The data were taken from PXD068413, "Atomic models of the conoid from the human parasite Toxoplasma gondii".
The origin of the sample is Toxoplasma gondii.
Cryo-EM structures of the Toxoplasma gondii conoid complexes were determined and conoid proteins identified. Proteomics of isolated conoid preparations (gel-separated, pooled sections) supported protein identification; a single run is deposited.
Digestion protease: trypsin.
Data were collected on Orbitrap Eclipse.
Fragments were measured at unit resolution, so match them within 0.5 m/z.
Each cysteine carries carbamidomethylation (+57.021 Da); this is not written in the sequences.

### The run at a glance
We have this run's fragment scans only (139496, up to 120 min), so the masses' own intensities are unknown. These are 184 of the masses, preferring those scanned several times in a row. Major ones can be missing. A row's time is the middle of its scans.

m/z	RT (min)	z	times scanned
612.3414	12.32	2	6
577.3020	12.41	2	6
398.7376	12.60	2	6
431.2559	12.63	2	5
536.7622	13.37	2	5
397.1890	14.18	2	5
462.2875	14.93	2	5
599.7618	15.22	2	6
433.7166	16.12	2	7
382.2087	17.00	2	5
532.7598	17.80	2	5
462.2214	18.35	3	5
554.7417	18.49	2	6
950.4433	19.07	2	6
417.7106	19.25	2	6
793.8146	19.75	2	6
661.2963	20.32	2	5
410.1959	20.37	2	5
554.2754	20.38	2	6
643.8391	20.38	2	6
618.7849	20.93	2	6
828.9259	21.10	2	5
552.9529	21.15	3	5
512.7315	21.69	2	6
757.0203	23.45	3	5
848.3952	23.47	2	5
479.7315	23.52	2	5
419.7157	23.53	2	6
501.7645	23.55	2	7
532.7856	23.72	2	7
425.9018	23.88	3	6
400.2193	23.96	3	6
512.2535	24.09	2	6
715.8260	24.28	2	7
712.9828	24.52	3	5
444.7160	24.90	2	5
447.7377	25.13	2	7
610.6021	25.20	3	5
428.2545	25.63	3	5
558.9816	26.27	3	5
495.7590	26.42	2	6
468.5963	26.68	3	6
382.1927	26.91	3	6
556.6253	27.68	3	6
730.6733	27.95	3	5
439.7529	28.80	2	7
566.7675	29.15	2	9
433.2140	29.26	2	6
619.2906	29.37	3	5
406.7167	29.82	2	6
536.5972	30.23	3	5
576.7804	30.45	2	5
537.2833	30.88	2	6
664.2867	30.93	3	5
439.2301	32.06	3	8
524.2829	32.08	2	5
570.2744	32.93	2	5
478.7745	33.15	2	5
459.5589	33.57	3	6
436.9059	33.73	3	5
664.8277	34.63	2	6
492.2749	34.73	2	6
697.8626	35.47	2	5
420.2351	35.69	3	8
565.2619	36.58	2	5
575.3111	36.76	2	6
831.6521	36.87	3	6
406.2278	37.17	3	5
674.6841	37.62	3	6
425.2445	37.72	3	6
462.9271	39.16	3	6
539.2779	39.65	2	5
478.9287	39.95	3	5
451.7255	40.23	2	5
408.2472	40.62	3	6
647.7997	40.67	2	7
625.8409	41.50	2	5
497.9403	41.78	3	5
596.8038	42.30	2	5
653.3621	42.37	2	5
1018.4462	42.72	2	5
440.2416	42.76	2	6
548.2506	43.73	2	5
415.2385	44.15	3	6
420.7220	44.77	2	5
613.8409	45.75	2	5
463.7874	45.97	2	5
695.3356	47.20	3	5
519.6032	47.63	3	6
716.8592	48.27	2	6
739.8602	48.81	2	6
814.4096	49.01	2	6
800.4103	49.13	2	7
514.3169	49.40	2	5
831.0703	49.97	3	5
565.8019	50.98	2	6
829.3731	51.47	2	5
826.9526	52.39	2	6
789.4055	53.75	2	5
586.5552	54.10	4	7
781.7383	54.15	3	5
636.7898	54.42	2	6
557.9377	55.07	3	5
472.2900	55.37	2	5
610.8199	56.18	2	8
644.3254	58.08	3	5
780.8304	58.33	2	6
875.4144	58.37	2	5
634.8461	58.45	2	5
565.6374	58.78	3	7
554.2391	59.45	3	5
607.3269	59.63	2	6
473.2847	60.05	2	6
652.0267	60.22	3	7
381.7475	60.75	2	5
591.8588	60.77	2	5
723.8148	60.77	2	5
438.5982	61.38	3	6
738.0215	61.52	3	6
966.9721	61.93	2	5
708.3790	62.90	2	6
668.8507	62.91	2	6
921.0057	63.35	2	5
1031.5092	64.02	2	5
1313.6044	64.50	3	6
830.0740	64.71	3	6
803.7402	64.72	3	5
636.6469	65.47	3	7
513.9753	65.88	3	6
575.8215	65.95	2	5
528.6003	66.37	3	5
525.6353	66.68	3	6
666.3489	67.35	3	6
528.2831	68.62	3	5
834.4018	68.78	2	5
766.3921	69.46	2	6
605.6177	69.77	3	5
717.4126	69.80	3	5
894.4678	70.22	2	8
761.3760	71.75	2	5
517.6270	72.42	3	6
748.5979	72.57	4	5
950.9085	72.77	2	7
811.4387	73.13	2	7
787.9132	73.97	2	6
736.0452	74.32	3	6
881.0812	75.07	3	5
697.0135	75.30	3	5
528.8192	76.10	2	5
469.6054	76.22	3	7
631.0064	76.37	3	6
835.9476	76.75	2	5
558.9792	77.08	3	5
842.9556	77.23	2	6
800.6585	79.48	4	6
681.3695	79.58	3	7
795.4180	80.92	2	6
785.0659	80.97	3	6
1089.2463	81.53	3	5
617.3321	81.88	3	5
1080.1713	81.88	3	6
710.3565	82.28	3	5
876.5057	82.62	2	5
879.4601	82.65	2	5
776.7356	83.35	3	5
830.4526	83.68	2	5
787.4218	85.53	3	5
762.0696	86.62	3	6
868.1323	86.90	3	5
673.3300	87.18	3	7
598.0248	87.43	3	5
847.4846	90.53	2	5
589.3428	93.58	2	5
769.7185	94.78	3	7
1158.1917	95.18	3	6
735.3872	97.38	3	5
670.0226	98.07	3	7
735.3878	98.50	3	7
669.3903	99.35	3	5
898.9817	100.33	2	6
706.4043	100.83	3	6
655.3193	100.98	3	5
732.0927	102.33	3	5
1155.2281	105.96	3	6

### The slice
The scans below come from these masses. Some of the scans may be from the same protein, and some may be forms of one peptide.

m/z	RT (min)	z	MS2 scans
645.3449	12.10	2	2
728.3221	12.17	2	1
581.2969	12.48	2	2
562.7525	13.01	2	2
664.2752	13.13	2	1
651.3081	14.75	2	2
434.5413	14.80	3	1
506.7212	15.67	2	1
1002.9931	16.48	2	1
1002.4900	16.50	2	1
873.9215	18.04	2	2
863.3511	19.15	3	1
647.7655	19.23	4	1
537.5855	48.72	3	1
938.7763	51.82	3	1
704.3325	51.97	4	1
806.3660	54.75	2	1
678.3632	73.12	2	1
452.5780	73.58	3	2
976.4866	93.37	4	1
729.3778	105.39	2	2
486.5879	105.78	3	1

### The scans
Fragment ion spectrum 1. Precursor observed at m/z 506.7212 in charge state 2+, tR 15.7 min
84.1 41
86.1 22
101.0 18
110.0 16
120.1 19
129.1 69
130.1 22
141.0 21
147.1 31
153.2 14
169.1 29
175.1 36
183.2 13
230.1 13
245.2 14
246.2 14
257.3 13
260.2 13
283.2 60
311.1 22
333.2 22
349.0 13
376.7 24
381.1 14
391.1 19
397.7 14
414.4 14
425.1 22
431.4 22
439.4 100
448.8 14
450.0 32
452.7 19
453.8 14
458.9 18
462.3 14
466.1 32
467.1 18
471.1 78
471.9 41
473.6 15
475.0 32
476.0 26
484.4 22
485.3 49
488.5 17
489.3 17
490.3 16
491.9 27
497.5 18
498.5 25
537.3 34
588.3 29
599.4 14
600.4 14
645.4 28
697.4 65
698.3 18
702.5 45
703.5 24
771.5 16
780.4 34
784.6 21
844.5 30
Likeliest peptide: APM(+15.99)CGFSAR
Conf.: 99%
Protein: Glutaredoxin-related protein (TGME49_268730, S8EXQ9)
Labelled peaks: 175.1 (y1), 333.2 (y3), 537.3 (y5), 697.4 (y6), 844.5 (y7), 471.1 (y8^2), 169.1 (b2), 141.0 (a2), 462.3 (y4-18 or y8-18^2), 120.1 (imm(F)), 698.3 (y6 iso1)

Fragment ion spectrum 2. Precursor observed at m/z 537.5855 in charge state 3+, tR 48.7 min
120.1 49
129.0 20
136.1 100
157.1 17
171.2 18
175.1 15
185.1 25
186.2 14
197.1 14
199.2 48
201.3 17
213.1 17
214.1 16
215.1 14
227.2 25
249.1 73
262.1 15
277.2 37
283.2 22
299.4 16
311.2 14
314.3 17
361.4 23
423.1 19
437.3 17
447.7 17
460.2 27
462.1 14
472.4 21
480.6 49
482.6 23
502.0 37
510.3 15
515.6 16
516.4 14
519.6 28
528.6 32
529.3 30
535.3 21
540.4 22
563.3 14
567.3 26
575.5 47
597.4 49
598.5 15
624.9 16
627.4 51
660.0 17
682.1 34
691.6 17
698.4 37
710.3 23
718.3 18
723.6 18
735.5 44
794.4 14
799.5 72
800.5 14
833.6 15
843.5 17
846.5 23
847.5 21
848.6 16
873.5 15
Likeliest peptide: TM(+15.99)NVFEYIHNGGGR
Conf.: 99%
Protein: Hyaluronan/mRNA-binding protein domain-containing protein (TGME49_321680, S8FEP1)
Labelled peaks: 175.1 (y1), 460.2 (y5), 597.4 (y6), 299.4 (y6^2), 873.5 (y8), 437.3 (y8^2), 502.0 (y9^2), 575.5 (y10^2), 682.1 (y12^2), 249.1 (b2), 462.1 (b4), 157.1 (y1-18), 120.1 (imm(F)), 136.1 (imm(Y)), 598.5 (y6 iso1)

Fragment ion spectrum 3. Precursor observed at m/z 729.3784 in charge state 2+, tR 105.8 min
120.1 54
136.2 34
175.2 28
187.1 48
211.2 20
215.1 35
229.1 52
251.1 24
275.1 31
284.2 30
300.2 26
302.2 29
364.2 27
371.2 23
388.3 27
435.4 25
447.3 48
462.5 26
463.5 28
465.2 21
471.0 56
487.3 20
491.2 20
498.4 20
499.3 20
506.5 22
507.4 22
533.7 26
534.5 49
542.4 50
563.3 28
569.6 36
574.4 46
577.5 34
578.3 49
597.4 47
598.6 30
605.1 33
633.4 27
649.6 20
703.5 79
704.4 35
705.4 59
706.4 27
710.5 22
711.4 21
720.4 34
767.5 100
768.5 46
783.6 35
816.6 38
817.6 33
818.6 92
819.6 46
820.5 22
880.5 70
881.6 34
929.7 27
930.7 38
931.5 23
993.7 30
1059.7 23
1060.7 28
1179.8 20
Likeliest peptide: DVSYLIGM(+15.99)LFQR
Conf.: 99%
Protein: Myosin-B/C (O00936)
Labelled peaks: 175.2 (y1), 563.3 (y4), 710.5 (y5), 767.5 (y6), 880.5 (y7), 993.7 (y8), 215.1 (b2), 302.2 (b3), 465.2 (b4), 578.3 (b5), 284.2 (b3-18), 447.3 (b4-18), 187.1 (a2), 720.4 (precursor-18^2), 120.1 (imm(F)), 136.2 (imm(Y)), 768.5 (y6 iso1), 881.6 (y7 iso1)

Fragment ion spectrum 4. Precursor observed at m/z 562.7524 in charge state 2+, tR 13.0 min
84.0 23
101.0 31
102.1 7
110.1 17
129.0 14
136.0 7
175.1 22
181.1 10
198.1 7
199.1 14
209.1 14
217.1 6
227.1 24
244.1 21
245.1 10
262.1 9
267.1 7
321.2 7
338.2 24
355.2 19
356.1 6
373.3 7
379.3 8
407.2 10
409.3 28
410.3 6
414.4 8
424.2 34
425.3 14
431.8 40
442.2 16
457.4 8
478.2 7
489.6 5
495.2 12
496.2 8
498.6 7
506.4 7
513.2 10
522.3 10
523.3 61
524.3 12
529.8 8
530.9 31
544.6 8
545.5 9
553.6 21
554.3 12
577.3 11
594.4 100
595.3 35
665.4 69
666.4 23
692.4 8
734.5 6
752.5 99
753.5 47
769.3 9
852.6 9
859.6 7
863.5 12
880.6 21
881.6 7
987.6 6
Likeliest peptide: EDQSAANAYR
Conf.: 99%
Protein: Hyaluronan/mRNA-binding protein domain-containing protein (TGME49_321680, S8FEP1)
Labelled peaks: 175.1 (y1), 338.2 (y2), 409.3 (y3), 523.3 (y4), 594.4 (y5), 665.4 (y6), 752.5 (y7), 880.6 (y8), 498.6 (y9^2), 373.3 (b3), 321.2 (y2-17), 506.4 (y4-17), 577.3 (y5-17), 734.5 (y7-18), 863.5 (y8-17), 431.8 (y8-18^2), 227.1 (b2-18), 355.2 (b3-18), 442.2 (b4-18), 769.3 (b8-18), 217.1 (a2), 136.0 (imm(Y)), 410.3 (y3 iso1), 524.3 (y4 iso1), 595.3 (y5 iso1), 666.4 (y6 iso1), 753.5 (y7 iso1), 881.6 (y8 iso1)

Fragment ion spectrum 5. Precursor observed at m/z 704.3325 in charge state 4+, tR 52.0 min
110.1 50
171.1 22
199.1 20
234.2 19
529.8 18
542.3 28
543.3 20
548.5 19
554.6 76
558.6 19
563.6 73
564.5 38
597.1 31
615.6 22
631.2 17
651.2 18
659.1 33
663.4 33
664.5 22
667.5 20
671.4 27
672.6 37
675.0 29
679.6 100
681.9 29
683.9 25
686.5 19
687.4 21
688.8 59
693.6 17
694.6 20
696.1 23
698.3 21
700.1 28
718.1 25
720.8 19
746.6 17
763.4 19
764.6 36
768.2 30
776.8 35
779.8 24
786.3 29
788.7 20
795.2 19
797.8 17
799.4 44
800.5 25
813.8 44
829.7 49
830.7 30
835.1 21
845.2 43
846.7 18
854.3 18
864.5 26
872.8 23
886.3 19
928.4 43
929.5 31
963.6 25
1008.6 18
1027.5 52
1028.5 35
Likeliest peptide: TPNFGM(+15.99)AATHIHGSLHVVEQEGM(+15.99)YR
Conf.: 99%
Protein: Myosin-B/C (O00936)
Labelled peaks: 542.3 (y4), 671.4 (y5), 799.4 (y6), 928.4 (y7), 1027.5 (y8), 829.7 (y14^2), 835.1 (y22^3), 199.1 (b2), 776.8 (b15^2), 845.2 (b16^2), 1008.6 (b19^2), 171.1 (a2), 700.1 (precursor-18^4), 110.1 (imm(H)), 800.5 (y6 iso1), 929.5 (y7 iso1), 1028.5 (y8 iso1)

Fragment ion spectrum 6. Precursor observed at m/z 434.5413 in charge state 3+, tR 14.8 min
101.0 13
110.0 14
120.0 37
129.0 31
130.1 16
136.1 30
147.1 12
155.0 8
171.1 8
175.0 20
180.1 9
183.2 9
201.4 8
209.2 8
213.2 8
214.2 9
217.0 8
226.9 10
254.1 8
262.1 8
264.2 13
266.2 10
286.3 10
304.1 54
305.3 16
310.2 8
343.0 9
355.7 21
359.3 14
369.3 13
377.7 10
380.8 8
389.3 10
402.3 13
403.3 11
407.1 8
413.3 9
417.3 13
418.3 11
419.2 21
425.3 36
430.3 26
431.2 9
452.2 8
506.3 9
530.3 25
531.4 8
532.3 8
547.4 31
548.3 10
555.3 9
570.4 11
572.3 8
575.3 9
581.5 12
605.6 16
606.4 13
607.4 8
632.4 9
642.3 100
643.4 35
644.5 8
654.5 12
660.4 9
Likeliest peptide: SRDAPDIQDER
Conf.: 99%
Protein: Hyaluronan/mRNA-binding protein domain-containing protein (TGME49_321680, S8FEP1)
Labelled peaks: 175.0 (y1), 304.1 (y2), 419.2 (y3), 547.4 (y4), 660.4 (y5), 359.3 (b3), 430.3 (b4), 264.2 (b5^2), 642.3 (b6), 431.2 (b4 iso1), 548.3 (y4 iso1), 643.4 (b6 iso1)

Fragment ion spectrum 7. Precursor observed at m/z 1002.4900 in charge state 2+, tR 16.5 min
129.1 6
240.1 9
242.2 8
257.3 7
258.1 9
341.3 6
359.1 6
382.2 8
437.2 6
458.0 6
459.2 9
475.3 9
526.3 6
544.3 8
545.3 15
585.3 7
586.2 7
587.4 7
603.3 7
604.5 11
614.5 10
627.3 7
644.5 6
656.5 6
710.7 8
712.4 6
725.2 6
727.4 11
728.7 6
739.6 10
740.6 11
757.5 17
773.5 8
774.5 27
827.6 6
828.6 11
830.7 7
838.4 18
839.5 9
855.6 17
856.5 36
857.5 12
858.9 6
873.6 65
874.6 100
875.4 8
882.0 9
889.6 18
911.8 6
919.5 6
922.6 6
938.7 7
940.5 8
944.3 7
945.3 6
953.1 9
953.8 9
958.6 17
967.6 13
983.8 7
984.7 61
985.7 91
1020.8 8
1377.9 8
Likeliest peptide: VAAAGEQEVEKTEEEKEK
Conf.: 90%
Protein: Hyaluronan/mRNA-binding protein domain-containing protein (TGME49_321680, S8FEP1)
Labelled peaks: 882.0 (y15^2), 953.1 (y17^2), 242.2 (b3), 627.3 (b7), 855.6 (b9), 984.7 (b10), 129.1 (y1-18), 258.1 (y2-18), 644.5 (y5-18), 773.5 (y6-18), 739.6 (b8-17), 838.4 (b9-17), 967.6 (b10-17), 839.5 (b9-17 iso1)

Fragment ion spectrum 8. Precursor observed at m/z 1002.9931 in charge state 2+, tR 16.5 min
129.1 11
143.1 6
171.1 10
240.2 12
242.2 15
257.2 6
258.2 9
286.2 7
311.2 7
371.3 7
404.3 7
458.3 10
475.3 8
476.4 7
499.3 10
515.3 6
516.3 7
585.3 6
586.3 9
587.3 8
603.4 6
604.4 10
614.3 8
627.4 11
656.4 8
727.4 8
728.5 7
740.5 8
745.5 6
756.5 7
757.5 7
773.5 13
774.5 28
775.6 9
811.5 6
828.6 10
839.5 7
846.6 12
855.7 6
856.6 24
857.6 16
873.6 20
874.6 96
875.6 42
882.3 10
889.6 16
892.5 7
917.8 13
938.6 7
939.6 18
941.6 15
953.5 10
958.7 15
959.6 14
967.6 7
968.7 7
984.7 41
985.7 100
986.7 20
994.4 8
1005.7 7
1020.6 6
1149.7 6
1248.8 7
Likeliest peptide: VAAAGEQEVEKTEEEKEK selected as M+1
Conf.: 98%
Protein: Hyaluronan/mRNA-binding protein domain-containing protein (TGME49_321680, S8FEP1)
Labelled peaks: 404.3 (y3), 892.5 (y7), 1020.6 (y8), 1149.7 (y9), 1248.8 (y10), 846.6 (y14^2), 882.3 (y15^2), 917.8 (y16^2), 171.1 (b2), 242.2 (b3), 499.3 (b6), 627.4 (b7), 756.5 (b8), 855.7 (b9), 984.7 (b10), 129.1 (y1-18), 258.2 (y2-18), 515.3 (y4-18), 516.3 (y4-17), 773.5 (y6-18), 967.6 (b10-17), 143.1 (a2)

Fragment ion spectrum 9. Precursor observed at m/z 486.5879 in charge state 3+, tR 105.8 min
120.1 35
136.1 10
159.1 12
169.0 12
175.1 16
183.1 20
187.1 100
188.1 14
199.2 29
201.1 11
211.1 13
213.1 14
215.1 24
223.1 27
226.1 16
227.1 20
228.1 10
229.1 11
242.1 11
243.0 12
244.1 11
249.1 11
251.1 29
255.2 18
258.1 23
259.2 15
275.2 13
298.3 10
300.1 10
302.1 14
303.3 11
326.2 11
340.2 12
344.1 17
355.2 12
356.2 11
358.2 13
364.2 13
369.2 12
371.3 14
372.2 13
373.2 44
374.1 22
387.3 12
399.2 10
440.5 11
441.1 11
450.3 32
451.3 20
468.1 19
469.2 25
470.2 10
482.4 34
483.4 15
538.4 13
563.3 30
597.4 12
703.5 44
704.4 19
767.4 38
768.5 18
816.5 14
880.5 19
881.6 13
Same neutral mass as scan 3, in a different charge state and at about the same time. The peaks in common include that scan's b2, b3, y1, y4, y6 and y7.
Likeliest peptide: DVSYLIGM(+15.99)LFQR
Conf.: 99%
Protein: Myosin-B/C (O00936)
Labelled peaks: 175.1 (y1), 450.3 (y3), 563.3 (y4), 767.4 (y6), 880.5 (y7), 215.1 (b2), 302.1 (b3), 187.1 (a2), 120.1 (imm(F)), 136.1 (imm(Y)), 768.5 (y6 iso1), 881.6 (y7 iso1)

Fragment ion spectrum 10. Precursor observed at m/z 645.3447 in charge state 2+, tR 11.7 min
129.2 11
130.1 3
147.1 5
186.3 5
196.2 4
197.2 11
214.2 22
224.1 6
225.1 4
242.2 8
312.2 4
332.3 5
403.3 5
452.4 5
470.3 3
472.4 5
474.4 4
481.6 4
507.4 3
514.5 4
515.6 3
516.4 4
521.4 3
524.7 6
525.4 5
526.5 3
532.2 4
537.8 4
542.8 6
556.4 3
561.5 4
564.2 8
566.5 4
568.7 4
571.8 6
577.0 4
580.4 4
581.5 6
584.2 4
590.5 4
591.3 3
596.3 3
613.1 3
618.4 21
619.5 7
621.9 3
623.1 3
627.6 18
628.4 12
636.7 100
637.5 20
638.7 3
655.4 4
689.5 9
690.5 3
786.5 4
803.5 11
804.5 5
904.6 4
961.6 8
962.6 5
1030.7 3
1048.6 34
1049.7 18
Likeliest peptide: QLSGTNAGSAAGKK
Conf.: 99%
Protein: Hyaluronan/mRNA-binding protein domain-containing protein (TGME49_321680, S8FEP1)
Labelled peaks: 147.1 (y1), 332.3 (y3), 403.3 (y4), 474.4 (y5), 561.5 (y6), 618.4 (y7), 689.5 (y8), 803.5 (y9), 904.6 (y10), 961.6 (y11), 1048.6 (y12), 242.2 (b2), 129.2 (y1-18), 786.5 (y9-17), 1030.7 (y12-18), 224.1 (b2-18), 312.2 (b3-17), 470.3 (b5-17), 655.4 (b7-17), 214.2 (a2), 636.7 (precursor-18^2), 619.5 (y7 iso1), 690.5 (y8 iso1), 804.5 (y9 iso1), 962.6 (y11 iso1), 1049.7 (y12 iso1)

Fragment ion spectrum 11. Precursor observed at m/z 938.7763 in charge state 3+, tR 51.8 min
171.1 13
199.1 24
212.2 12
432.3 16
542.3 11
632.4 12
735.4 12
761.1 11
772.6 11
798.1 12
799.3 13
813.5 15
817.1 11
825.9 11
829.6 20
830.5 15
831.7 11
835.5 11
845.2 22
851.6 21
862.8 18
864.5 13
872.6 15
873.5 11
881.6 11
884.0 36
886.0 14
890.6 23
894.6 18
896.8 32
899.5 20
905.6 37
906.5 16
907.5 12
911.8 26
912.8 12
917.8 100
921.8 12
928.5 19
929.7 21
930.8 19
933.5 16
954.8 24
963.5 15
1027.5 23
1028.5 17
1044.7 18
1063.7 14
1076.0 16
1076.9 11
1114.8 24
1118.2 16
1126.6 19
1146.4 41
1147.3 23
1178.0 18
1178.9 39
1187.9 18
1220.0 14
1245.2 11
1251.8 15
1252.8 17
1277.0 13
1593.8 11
Same neutral mass as scan 5, at another charge and at about the same time. Recurring here: that scan's b2, b16^2, y4, y6, y7, y8 and y14^2.
Likeliest peptide: TPNFGM(+15.99)AATHIHGSLHVVEQEGM(+15.99)YR
Conf.: 99%
Protein: Myosin-B/C (O00936)
Labelled peaks: 542.3 (y4), 799.3 (y6), 928.5 (y7), 1027.5 (y8), 1126.6 (y9), 632.4 (y10^2), 761.1 (y13^2), 829.6 (y14^2), 954.8 (y16^2), 1076.0 (y19^2), 1178.0 (y21^2), 1251.8 (y22^2), 199.1 (b2), 735.4 (b7), 1044.7 (b10), 845.2 (b16^2), 894.6 (b17^2), 1063.7 (b20-18^2), 171.1 (a2), 432.3 (a4 or b12^3), 1028.5 (y8 iso1)

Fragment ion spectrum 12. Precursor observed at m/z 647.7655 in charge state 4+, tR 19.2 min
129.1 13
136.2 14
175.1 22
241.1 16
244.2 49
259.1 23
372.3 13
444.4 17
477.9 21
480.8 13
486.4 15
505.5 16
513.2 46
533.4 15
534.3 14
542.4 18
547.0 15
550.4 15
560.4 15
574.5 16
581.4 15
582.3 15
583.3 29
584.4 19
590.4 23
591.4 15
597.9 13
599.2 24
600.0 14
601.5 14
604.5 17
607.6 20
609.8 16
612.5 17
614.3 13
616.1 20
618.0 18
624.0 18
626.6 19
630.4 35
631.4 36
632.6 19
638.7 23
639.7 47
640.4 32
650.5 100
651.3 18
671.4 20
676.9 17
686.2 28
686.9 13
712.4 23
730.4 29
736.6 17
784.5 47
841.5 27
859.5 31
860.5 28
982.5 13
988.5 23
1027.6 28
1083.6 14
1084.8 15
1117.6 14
Likeliest peptide: EGREEEEEETASEEEDEHAEPK
Conf.: 99%
Protein: Hyaluronan/mRNA-binding protein domain-containing protein (TGME49_321680, S8FEP1)
Labelled peaks: 244.2 (y2), 444.4 (y4), 581.4 (y5), 477.9 (y8^2), 1083.6 (y9), 542.4 (y9^2), 650.5 (y11^2), 686.2 (y12^2), 736.6 (y13^2), 730.4 (b6), 859.5 (b7), 988.5 (b8), 1117.6 (b9), 609.8 (b10^2), 129.1 (y1-18), 583.3 (b5-18), 712.4 (b6-18), 841.5 (b7-18)

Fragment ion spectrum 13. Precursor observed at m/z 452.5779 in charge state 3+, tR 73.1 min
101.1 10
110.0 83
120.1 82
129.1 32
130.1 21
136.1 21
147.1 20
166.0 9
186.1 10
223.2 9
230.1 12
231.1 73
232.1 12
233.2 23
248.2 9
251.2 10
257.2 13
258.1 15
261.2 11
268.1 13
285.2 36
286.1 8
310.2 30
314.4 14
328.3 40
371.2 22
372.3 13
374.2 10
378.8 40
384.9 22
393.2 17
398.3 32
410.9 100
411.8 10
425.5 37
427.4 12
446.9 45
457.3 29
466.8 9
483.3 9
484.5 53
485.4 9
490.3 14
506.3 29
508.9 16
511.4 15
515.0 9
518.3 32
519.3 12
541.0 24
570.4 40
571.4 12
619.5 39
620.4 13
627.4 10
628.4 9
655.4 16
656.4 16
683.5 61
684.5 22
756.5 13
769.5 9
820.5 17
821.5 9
Likeliest peptide: QFLFHLIM(+15.99)YK
Conf.: 99%
Protein: Myosin-B/C (O00936)
Labelled peaks: 147.1 (y1), 310.2 (y2), 457.3 (y3), 570.4 (y4), 683.5 (y5), 820.5 (y6), 410.9 (y6^2), 484.5 (y7^2), 541.0 (y8^2), 258.1 (b2-18), 371.2 (b3-18), 518.3 (b4-18), 328.3 (b5-18^2), 101.1 (a1), 248.2 (a2), 446.9 (precursor-18^3), 110.0 (imm(H)), 120.1 (imm(F)), 136.1 (imm(Y)), 519.3 (b4-18 iso1), 571.4 (y4 iso1), 684.5 (y5 iso1), 821.5 (y6 iso1)

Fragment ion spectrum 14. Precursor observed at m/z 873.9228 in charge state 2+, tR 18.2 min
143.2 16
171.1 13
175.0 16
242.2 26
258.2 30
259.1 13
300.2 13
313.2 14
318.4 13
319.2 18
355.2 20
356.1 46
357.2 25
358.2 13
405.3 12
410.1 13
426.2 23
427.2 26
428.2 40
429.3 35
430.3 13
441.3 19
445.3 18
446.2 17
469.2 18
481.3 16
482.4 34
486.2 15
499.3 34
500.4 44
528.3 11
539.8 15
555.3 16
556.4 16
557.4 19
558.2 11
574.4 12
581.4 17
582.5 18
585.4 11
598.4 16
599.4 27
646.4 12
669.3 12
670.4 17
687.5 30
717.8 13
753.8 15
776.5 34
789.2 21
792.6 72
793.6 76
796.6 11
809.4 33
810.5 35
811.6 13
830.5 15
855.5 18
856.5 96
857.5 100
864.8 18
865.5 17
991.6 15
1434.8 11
Likeliest peptide: VAAAGEQEVEKTEEEK
Conf.: 99%
Protein: Hyaluronan/mRNA-binding protein domain-containing protein (TGME49_321680, S8FEP1)
Labelled peaks: 405.3 (y3), 991.6 (y8), 1434.8 (y12), 717.8 (y12^2), 171.1 (b2), 242.2 (b3), 313.2 (b4), 499.3 (b6), 855.5 (b9), 258.2 (y2-18), 481.3 (b6-18), 143.2 (a2), 599.4 (a7), 864.8 (precursor-18^2)

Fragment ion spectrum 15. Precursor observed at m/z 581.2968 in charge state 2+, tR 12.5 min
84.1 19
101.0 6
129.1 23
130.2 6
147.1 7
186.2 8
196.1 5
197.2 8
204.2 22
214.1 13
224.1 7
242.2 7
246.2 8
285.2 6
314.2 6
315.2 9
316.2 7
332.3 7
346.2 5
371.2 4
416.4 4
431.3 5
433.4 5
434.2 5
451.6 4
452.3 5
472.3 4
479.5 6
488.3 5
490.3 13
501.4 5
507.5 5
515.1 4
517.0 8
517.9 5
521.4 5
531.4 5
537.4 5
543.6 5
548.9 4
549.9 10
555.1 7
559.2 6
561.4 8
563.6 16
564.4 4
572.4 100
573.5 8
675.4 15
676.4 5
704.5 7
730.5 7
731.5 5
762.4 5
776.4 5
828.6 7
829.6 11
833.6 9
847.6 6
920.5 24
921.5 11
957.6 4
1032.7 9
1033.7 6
Compared with scan 10, the neutral mass is about 128.10 Da lighter. Shared peaks include scan 10's b2 and y1. Moved by the same mass: scan 10's y3 to 204.2 (y2 here), y5 to 346.2 (y4 here), y6 to 433.4 (y5 here), y7 to 490.3 (y6 here), y8 to 561.4 (y7 here).
Likeliest peptide: QLSGTNAGSAAGK
Conf.: 99%
Protein: Hyaluronan/mRNA-binding protein domain-containing protein (TGME49_321680, S8FEP1)
Labelled peaks: 147.1 (y1), 204.2 (y2), 346.2 (y4), 433.4 (y5), 490.3 (y6), 561.4 (y7), 675.4 (y8), 776.4 (y9), 833.6 (y10), 920.5 (y11), 242.2 (b2), 129.1 (y1-18), 186.2 (y2-18), 472.3 (y6-18), 224.1 (b2-18), 214.1 (a2), 572.4 (precursor-18^2), 676.4 (y8 iso1), 921.5 (y11 iso1)

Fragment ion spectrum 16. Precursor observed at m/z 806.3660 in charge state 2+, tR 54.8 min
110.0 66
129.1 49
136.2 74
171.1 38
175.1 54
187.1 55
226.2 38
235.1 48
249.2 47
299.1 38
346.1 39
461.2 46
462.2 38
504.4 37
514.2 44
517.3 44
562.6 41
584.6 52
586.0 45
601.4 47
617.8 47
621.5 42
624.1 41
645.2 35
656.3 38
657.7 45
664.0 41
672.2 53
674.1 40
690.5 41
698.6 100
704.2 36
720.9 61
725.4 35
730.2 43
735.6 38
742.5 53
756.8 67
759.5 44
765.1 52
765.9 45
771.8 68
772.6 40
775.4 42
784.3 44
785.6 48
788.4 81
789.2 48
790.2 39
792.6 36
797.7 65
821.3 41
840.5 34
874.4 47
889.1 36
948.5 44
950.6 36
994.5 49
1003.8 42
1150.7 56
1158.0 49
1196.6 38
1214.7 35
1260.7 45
Likeliest peptide: TM(+15.99)NVFEYIHN(+0.98)GGGR
Conf.: 98%
Protein: Hyaluronan/mRNA-binding protein domain-containing protein (TGME49_321680, S8FEP1)
Labelled peaks: 175.1 (y1), 346.1 (y4), 461.2 (y5), 874.4 (y8), 1150.7 (y10), 249.2 (b2), 797.7 (precursor-18^2), 110.0 (imm(H)), 136.2 (imm(Y))

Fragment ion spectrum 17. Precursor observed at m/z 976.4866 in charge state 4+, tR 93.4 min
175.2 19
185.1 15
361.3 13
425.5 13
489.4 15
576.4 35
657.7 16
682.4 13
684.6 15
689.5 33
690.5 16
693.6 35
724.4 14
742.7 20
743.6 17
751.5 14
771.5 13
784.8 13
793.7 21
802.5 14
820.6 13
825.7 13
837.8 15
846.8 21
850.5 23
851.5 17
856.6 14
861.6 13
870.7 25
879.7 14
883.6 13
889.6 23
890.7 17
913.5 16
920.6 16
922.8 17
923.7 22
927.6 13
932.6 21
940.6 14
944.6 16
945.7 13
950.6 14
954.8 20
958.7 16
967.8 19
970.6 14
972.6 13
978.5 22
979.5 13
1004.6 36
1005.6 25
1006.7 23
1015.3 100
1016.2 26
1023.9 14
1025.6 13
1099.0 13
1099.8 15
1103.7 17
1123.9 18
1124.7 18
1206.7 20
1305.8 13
Likeliest peptide: none found

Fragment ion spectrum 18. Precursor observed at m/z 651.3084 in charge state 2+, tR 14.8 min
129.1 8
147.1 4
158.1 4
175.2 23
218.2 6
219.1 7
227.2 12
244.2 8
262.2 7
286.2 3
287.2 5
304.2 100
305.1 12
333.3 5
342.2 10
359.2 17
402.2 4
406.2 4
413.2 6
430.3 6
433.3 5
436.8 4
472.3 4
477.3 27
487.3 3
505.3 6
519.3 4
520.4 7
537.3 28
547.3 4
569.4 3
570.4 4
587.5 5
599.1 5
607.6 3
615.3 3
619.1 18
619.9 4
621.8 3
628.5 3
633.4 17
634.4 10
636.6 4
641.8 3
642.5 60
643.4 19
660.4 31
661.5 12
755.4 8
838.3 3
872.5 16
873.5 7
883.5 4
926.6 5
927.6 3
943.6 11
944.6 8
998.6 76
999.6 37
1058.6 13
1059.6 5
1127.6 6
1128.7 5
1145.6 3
The same neutral mass as scan 6, at another charge and at about the same time. Recurring here: scan 6's b3, b4, y1, y2, y4 and y5.
Likeliest peptide: SRDAPDIQDER
Conf.: 99%
Protein: Hyaluronan/mRNA-binding protein domain-containing protein (TGME49_321680, S8FEP1)
Labelled peaks: 175.2 (y1), 304.2 (y2), 547.3 (y4), 660.4 (y5), 872.5 (y7), 436.8 (y7^2), 943.6 (y8), 472.3 (y8^2), 1058.6 (y9), 244.2 (b2), 359.2 (b3), 430.3 (b4), 755.4 (b7), 883.5 (b8), 998.6 (b9), 1127.6 (b10), 158.1 (y1-17), 286.2 (y2-18), 287.2 (y2-17), 926.6 (y8-17), 227.2 (b2-17), 342.2 (b3-17), 413.2 (b4-17), 642.5 (precursor-18^2), 661.5 (y5 iso1), 873.5 (y7 iso1), 927.6 (y8-17 iso1), 944.6 (y8 iso1), 999.6 (b9 iso1), 1059.6 (y9 iso1), 1128.7 (b10 iso1)

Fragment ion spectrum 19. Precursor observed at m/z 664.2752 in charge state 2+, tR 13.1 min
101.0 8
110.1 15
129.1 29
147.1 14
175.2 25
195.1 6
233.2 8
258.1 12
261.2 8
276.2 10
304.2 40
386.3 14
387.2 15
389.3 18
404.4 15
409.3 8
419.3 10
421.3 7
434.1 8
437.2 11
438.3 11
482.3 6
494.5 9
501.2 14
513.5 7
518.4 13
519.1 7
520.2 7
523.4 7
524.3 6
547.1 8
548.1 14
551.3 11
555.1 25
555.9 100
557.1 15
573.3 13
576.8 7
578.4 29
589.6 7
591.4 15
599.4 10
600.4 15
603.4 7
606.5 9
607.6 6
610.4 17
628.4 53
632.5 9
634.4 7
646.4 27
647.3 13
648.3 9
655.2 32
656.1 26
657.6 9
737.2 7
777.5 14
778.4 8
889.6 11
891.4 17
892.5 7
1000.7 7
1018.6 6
Likeliest peptide: GGGGAHNWGDDER
Conf.: 99%
Protein: Hyaluronan/mRNA-binding protein domain-containing protein (TGME49_321680, S8FEP1)
Labelled peaks: 175.2 (y1), 304.2 (y2), 419.3 (y3), 591.4 (y5), 777.5 (y6), 891.4 (y7), 437.2 (b6), 551.3 (b7), 276.2 (b7^2), 737.2 (b8), 573.3 (y5-18), 409.3 (a6), 655.2 (precursor-18^2), 110.1 (imm(H)), 778.4 (y6 iso1)

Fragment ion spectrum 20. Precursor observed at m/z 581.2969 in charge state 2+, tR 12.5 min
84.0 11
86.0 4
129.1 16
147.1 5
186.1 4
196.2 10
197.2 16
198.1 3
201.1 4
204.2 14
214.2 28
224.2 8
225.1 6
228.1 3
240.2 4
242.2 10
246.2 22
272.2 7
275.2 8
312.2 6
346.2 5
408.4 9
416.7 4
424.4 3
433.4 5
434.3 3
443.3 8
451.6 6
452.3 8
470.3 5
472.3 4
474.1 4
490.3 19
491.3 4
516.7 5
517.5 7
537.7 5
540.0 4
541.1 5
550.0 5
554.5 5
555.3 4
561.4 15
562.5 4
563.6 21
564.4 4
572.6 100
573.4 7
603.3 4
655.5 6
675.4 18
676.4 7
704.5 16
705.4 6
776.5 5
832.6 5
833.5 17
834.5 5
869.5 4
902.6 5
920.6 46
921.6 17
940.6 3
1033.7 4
The same precursor as scan 15 and at about the same time. Recurring here: that scan's y4, y5, y6, y7, y8, y9, y10 and y11.
Likeliest peptide: QLSGTNAGSAAGK
Conf.: 99%
Protein: Hyaluronan/mRNA-binding protein domain-containing protein (TGME49_321680, S8FEP1)
Labelled peaks: 147.1 (y1), 204.2 (y2), 275.2 (y3), 346.2 (y4), 433.4 (y5), 490.3 (y6), 561.4 (y7), 675.4 (y8), 776.5 (y9), 833.5 (y10), 920.6 (y11), 1033.7 (y12), 242.2 (b2), 129.1 (y1-18), 186.1 (y2-18), 472.3 (y6-18), 408.4 (y10-18^2), 902.6 (y11-18), 224.2 (b2-18), 312.2 (b3-17), 470.3 (b5-17), 655.5 (b7-17), 869.5 (b10-18), 214.2 (a2), 572.6 (precursor-18^2), 491.3 (y6 iso1), 562.5 (y7 iso1), 676.4 (y8 iso1), 834.5 (y10 iso1), 921.6 (y11 iso1)

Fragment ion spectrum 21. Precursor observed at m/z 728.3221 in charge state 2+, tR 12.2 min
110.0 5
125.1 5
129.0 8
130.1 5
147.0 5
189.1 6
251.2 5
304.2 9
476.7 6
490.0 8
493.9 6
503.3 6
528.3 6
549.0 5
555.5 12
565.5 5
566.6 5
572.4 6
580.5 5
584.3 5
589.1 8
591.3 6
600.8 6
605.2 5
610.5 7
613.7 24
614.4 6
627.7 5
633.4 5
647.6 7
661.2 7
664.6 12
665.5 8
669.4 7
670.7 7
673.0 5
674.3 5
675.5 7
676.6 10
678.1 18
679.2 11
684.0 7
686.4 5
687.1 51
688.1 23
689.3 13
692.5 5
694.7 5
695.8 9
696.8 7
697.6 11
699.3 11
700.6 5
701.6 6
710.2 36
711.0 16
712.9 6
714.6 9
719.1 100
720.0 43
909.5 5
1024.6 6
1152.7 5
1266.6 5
Likeliest peptide: no peptide assigned

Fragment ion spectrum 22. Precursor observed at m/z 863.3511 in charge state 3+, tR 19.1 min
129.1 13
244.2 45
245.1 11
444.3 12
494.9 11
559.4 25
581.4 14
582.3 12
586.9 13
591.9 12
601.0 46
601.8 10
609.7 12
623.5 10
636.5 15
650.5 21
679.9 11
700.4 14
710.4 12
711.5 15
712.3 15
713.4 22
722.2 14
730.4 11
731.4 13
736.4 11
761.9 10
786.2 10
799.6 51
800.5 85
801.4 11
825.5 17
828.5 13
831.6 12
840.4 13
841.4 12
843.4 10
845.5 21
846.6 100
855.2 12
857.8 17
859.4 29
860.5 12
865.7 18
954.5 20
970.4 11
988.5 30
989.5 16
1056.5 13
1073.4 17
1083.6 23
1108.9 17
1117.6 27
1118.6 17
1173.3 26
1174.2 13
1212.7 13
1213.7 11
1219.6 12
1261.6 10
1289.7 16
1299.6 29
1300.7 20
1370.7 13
The same neutral mass as scan 12, in a different charge state and at about the same time. Recurring here: that scan's b8, b9, y2, y4, y5, y9, y11^2 and y13^2.
Likeliest peptide: EGREEEEEETASEEEDEHAEPK
Conf.: 99%
Protein: Hyaluronan/mRNA-binding protein domain-containing protein (TGME49_321680, S8FEP1)
Labelled peaks: 244.2 (y2), 444.3 (y4), 581.4 (y5), 710.4 (y6), 825.5 (y7), 954.5 (y8), 1083.6 (y9), 1212.7 (y10), 1299.6 (y11), 650.5 (y11^2), 1370.7 (y12), 736.4 (y13^2), 800.5 (y14^2), 865.7 (y15^2), 730.4 (b6), 859.4 (b7), 988.5 (b8), 494.9 (b8^2), 1117.6 (b9), 559.4 (b9^2), 1289.7 (b11), 1108.9 (b19^2), 1173.3 (b20^2), 712.3 (b6-18), 713.4 (b6-17), 970.4 (b8-18), 601.0 (b10-18^2), 636.5 (b11-18^2), 679.9 (b12-18^2), 860.5 (b7 iso1), 989.5 (b8 iso1), 1118.6 (b9 iso1), 1213.7 (y10 iso1), 1300.7 (y11 iso1)

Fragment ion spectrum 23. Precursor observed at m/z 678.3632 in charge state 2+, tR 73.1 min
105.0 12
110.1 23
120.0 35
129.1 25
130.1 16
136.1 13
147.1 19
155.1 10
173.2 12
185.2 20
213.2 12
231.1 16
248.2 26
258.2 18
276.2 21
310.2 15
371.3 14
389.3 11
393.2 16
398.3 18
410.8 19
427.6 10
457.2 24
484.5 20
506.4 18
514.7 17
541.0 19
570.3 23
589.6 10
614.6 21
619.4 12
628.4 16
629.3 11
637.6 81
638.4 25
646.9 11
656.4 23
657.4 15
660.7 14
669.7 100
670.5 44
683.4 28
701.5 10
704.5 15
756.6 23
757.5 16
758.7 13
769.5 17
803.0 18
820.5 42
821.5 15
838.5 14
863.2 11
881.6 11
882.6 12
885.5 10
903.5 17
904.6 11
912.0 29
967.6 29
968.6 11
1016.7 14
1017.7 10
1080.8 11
Same neutral mass as scan 13, in a different charge state and at about the same time. Shared peaks include scan 13's y2, y3, y4, y5, y6, y6^2, y7^2 and y8^2.
Likeliest peptide: QFLFHLIM(+15.99)YK
Conf.: 99%
Protein: Myosin-B/C (O00936)
Labelled peaks: 147.1 (y1), 310.2 (y2), 457.2 (y3), 570.3 (y4), 683.4 (y5), 820.5 (y6), 410.8 (y6^2), 967.6 (y7), 484.5 (y7^2), 1080.8 (y8), 541.0 (y8^2), 614.6 (y9^2), 276.2 (b2), 389.3 (b3), 129.1 (y1-18), 258.2 (b2-18), 371.3 (b3-18), 656.4 (b5-17), 769.5 (b6-17), 248.2 (a2), 669.7 (precursor-18^2), 110.1 (imm(H)), 120.0 (imm(F)), 136.1 (imm(Y)), 821.5 (y6 iso1), 968.6 (y7 iso1)

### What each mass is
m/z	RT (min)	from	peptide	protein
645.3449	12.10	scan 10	QLSGTNAGSAAGKK	Hyaluronan/mRNA-binding protein domain-containing protein (S8FEP1)
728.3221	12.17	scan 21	unknown	-
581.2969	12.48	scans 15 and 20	QLSGTNAGSAAGK	Hyaluronan/mRNA-binding protein domain-containing protein (S8FEP1)
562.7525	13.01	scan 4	EDQSAANAYR	Hyaluronan/mRNA-binding protein domain-containing protein (S8FEP1)
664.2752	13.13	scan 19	GGGGAHNWGDDER	Hyaluronan/mRNA-binding protein domain-containing protein (S8FEP1)
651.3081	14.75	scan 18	SRDAPDIQDER	Hyaluronan/mRNA-binding protein domain-containing protein (S8FEP1)
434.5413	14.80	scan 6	SRDAPDIQDER	Hyaluronan/mRNA-binding protein domain-containing protein (S8FEP1)
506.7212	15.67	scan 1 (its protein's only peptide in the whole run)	APM(+15.99)CGFSAR	Glutaredoxin-related protein (S8EXQ9) (rests on one peptide)
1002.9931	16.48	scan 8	VAAAGEQEVEKTEEEKEK selected as M+1	Hyaluronan/mRNA-binding protein domain-containing protein (S8FEP1)
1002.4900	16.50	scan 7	VAAAGEQEVEKTEEEKEK	Hyaluronan/mRNA-binding protein domain-containing protein (S8FEP1)
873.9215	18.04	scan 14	VAAAGEQEVEKTEEEK	Hyaluronan/mRNA-binding protein domain-containing protein (S8FEP1)
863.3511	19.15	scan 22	EGREEEEEETASEEEDEHAEPK	Hyaluronan/mRNA-binding protein domain-containing protein (S8FEP1)
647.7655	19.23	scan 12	EGREEEEEETASEEEDEHAEPK	Hyaluronan/mRNA-binding protein domain-containing protein (S8FEP1)
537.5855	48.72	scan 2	TM(+15.99)NVFEYIHNGGGR	Hyaluronan/mRNA-binding protein domain-containing protein (S8FEP1)
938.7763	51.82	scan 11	TPNFGM(+15.99)AATHIHGSLHVVEQEGM(+15.99)YR	Myosin-B/C (O00936)
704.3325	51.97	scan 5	TPNFGM(+15.99)AATHIHGSLHVVEQEGM(+15.99)YR	Myosin-B/C (O00936)
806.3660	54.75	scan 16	TM(+15.99)NVFEYIHN(+0.98)GGGR	Hyaluronan/mRNA-binding protein domain-containing protein (S8FEP1)
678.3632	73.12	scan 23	QFLFHLIM(+15.99)YK	Myosin-B/C (O00936)
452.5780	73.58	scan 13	QFLFHLIM(+15.99)YK	Myosin-B/C (O00936)
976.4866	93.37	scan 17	unknown	-
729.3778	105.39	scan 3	DVSYLIGM(+15.99)LFQR	Myosin-B/C (O00936)
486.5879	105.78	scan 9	DVSYLIGM(+15.99)LFQR	Myosin-B/C (O00936)

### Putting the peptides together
- Scans 2, 4, 6, 7, 8, 10, 12, 14, 15, 16, 18, 19, 20 and 22: 9 peptides of Hyaluronan/mRNA-binding protein domain-containing protein (TGME49_321680, S8FEP1). These scans cover residues 53-66, 92-101, 178-208, 280-301, 304-317 and 354-364 of its 372 residues.
- Scans 3, 5, 9, 11, 13 and 23: 3 peptides of Myosin-B/C (O00936). These scans cover residues 986-1010, 1014-1023 and 1069-1080 of its 1171 residues.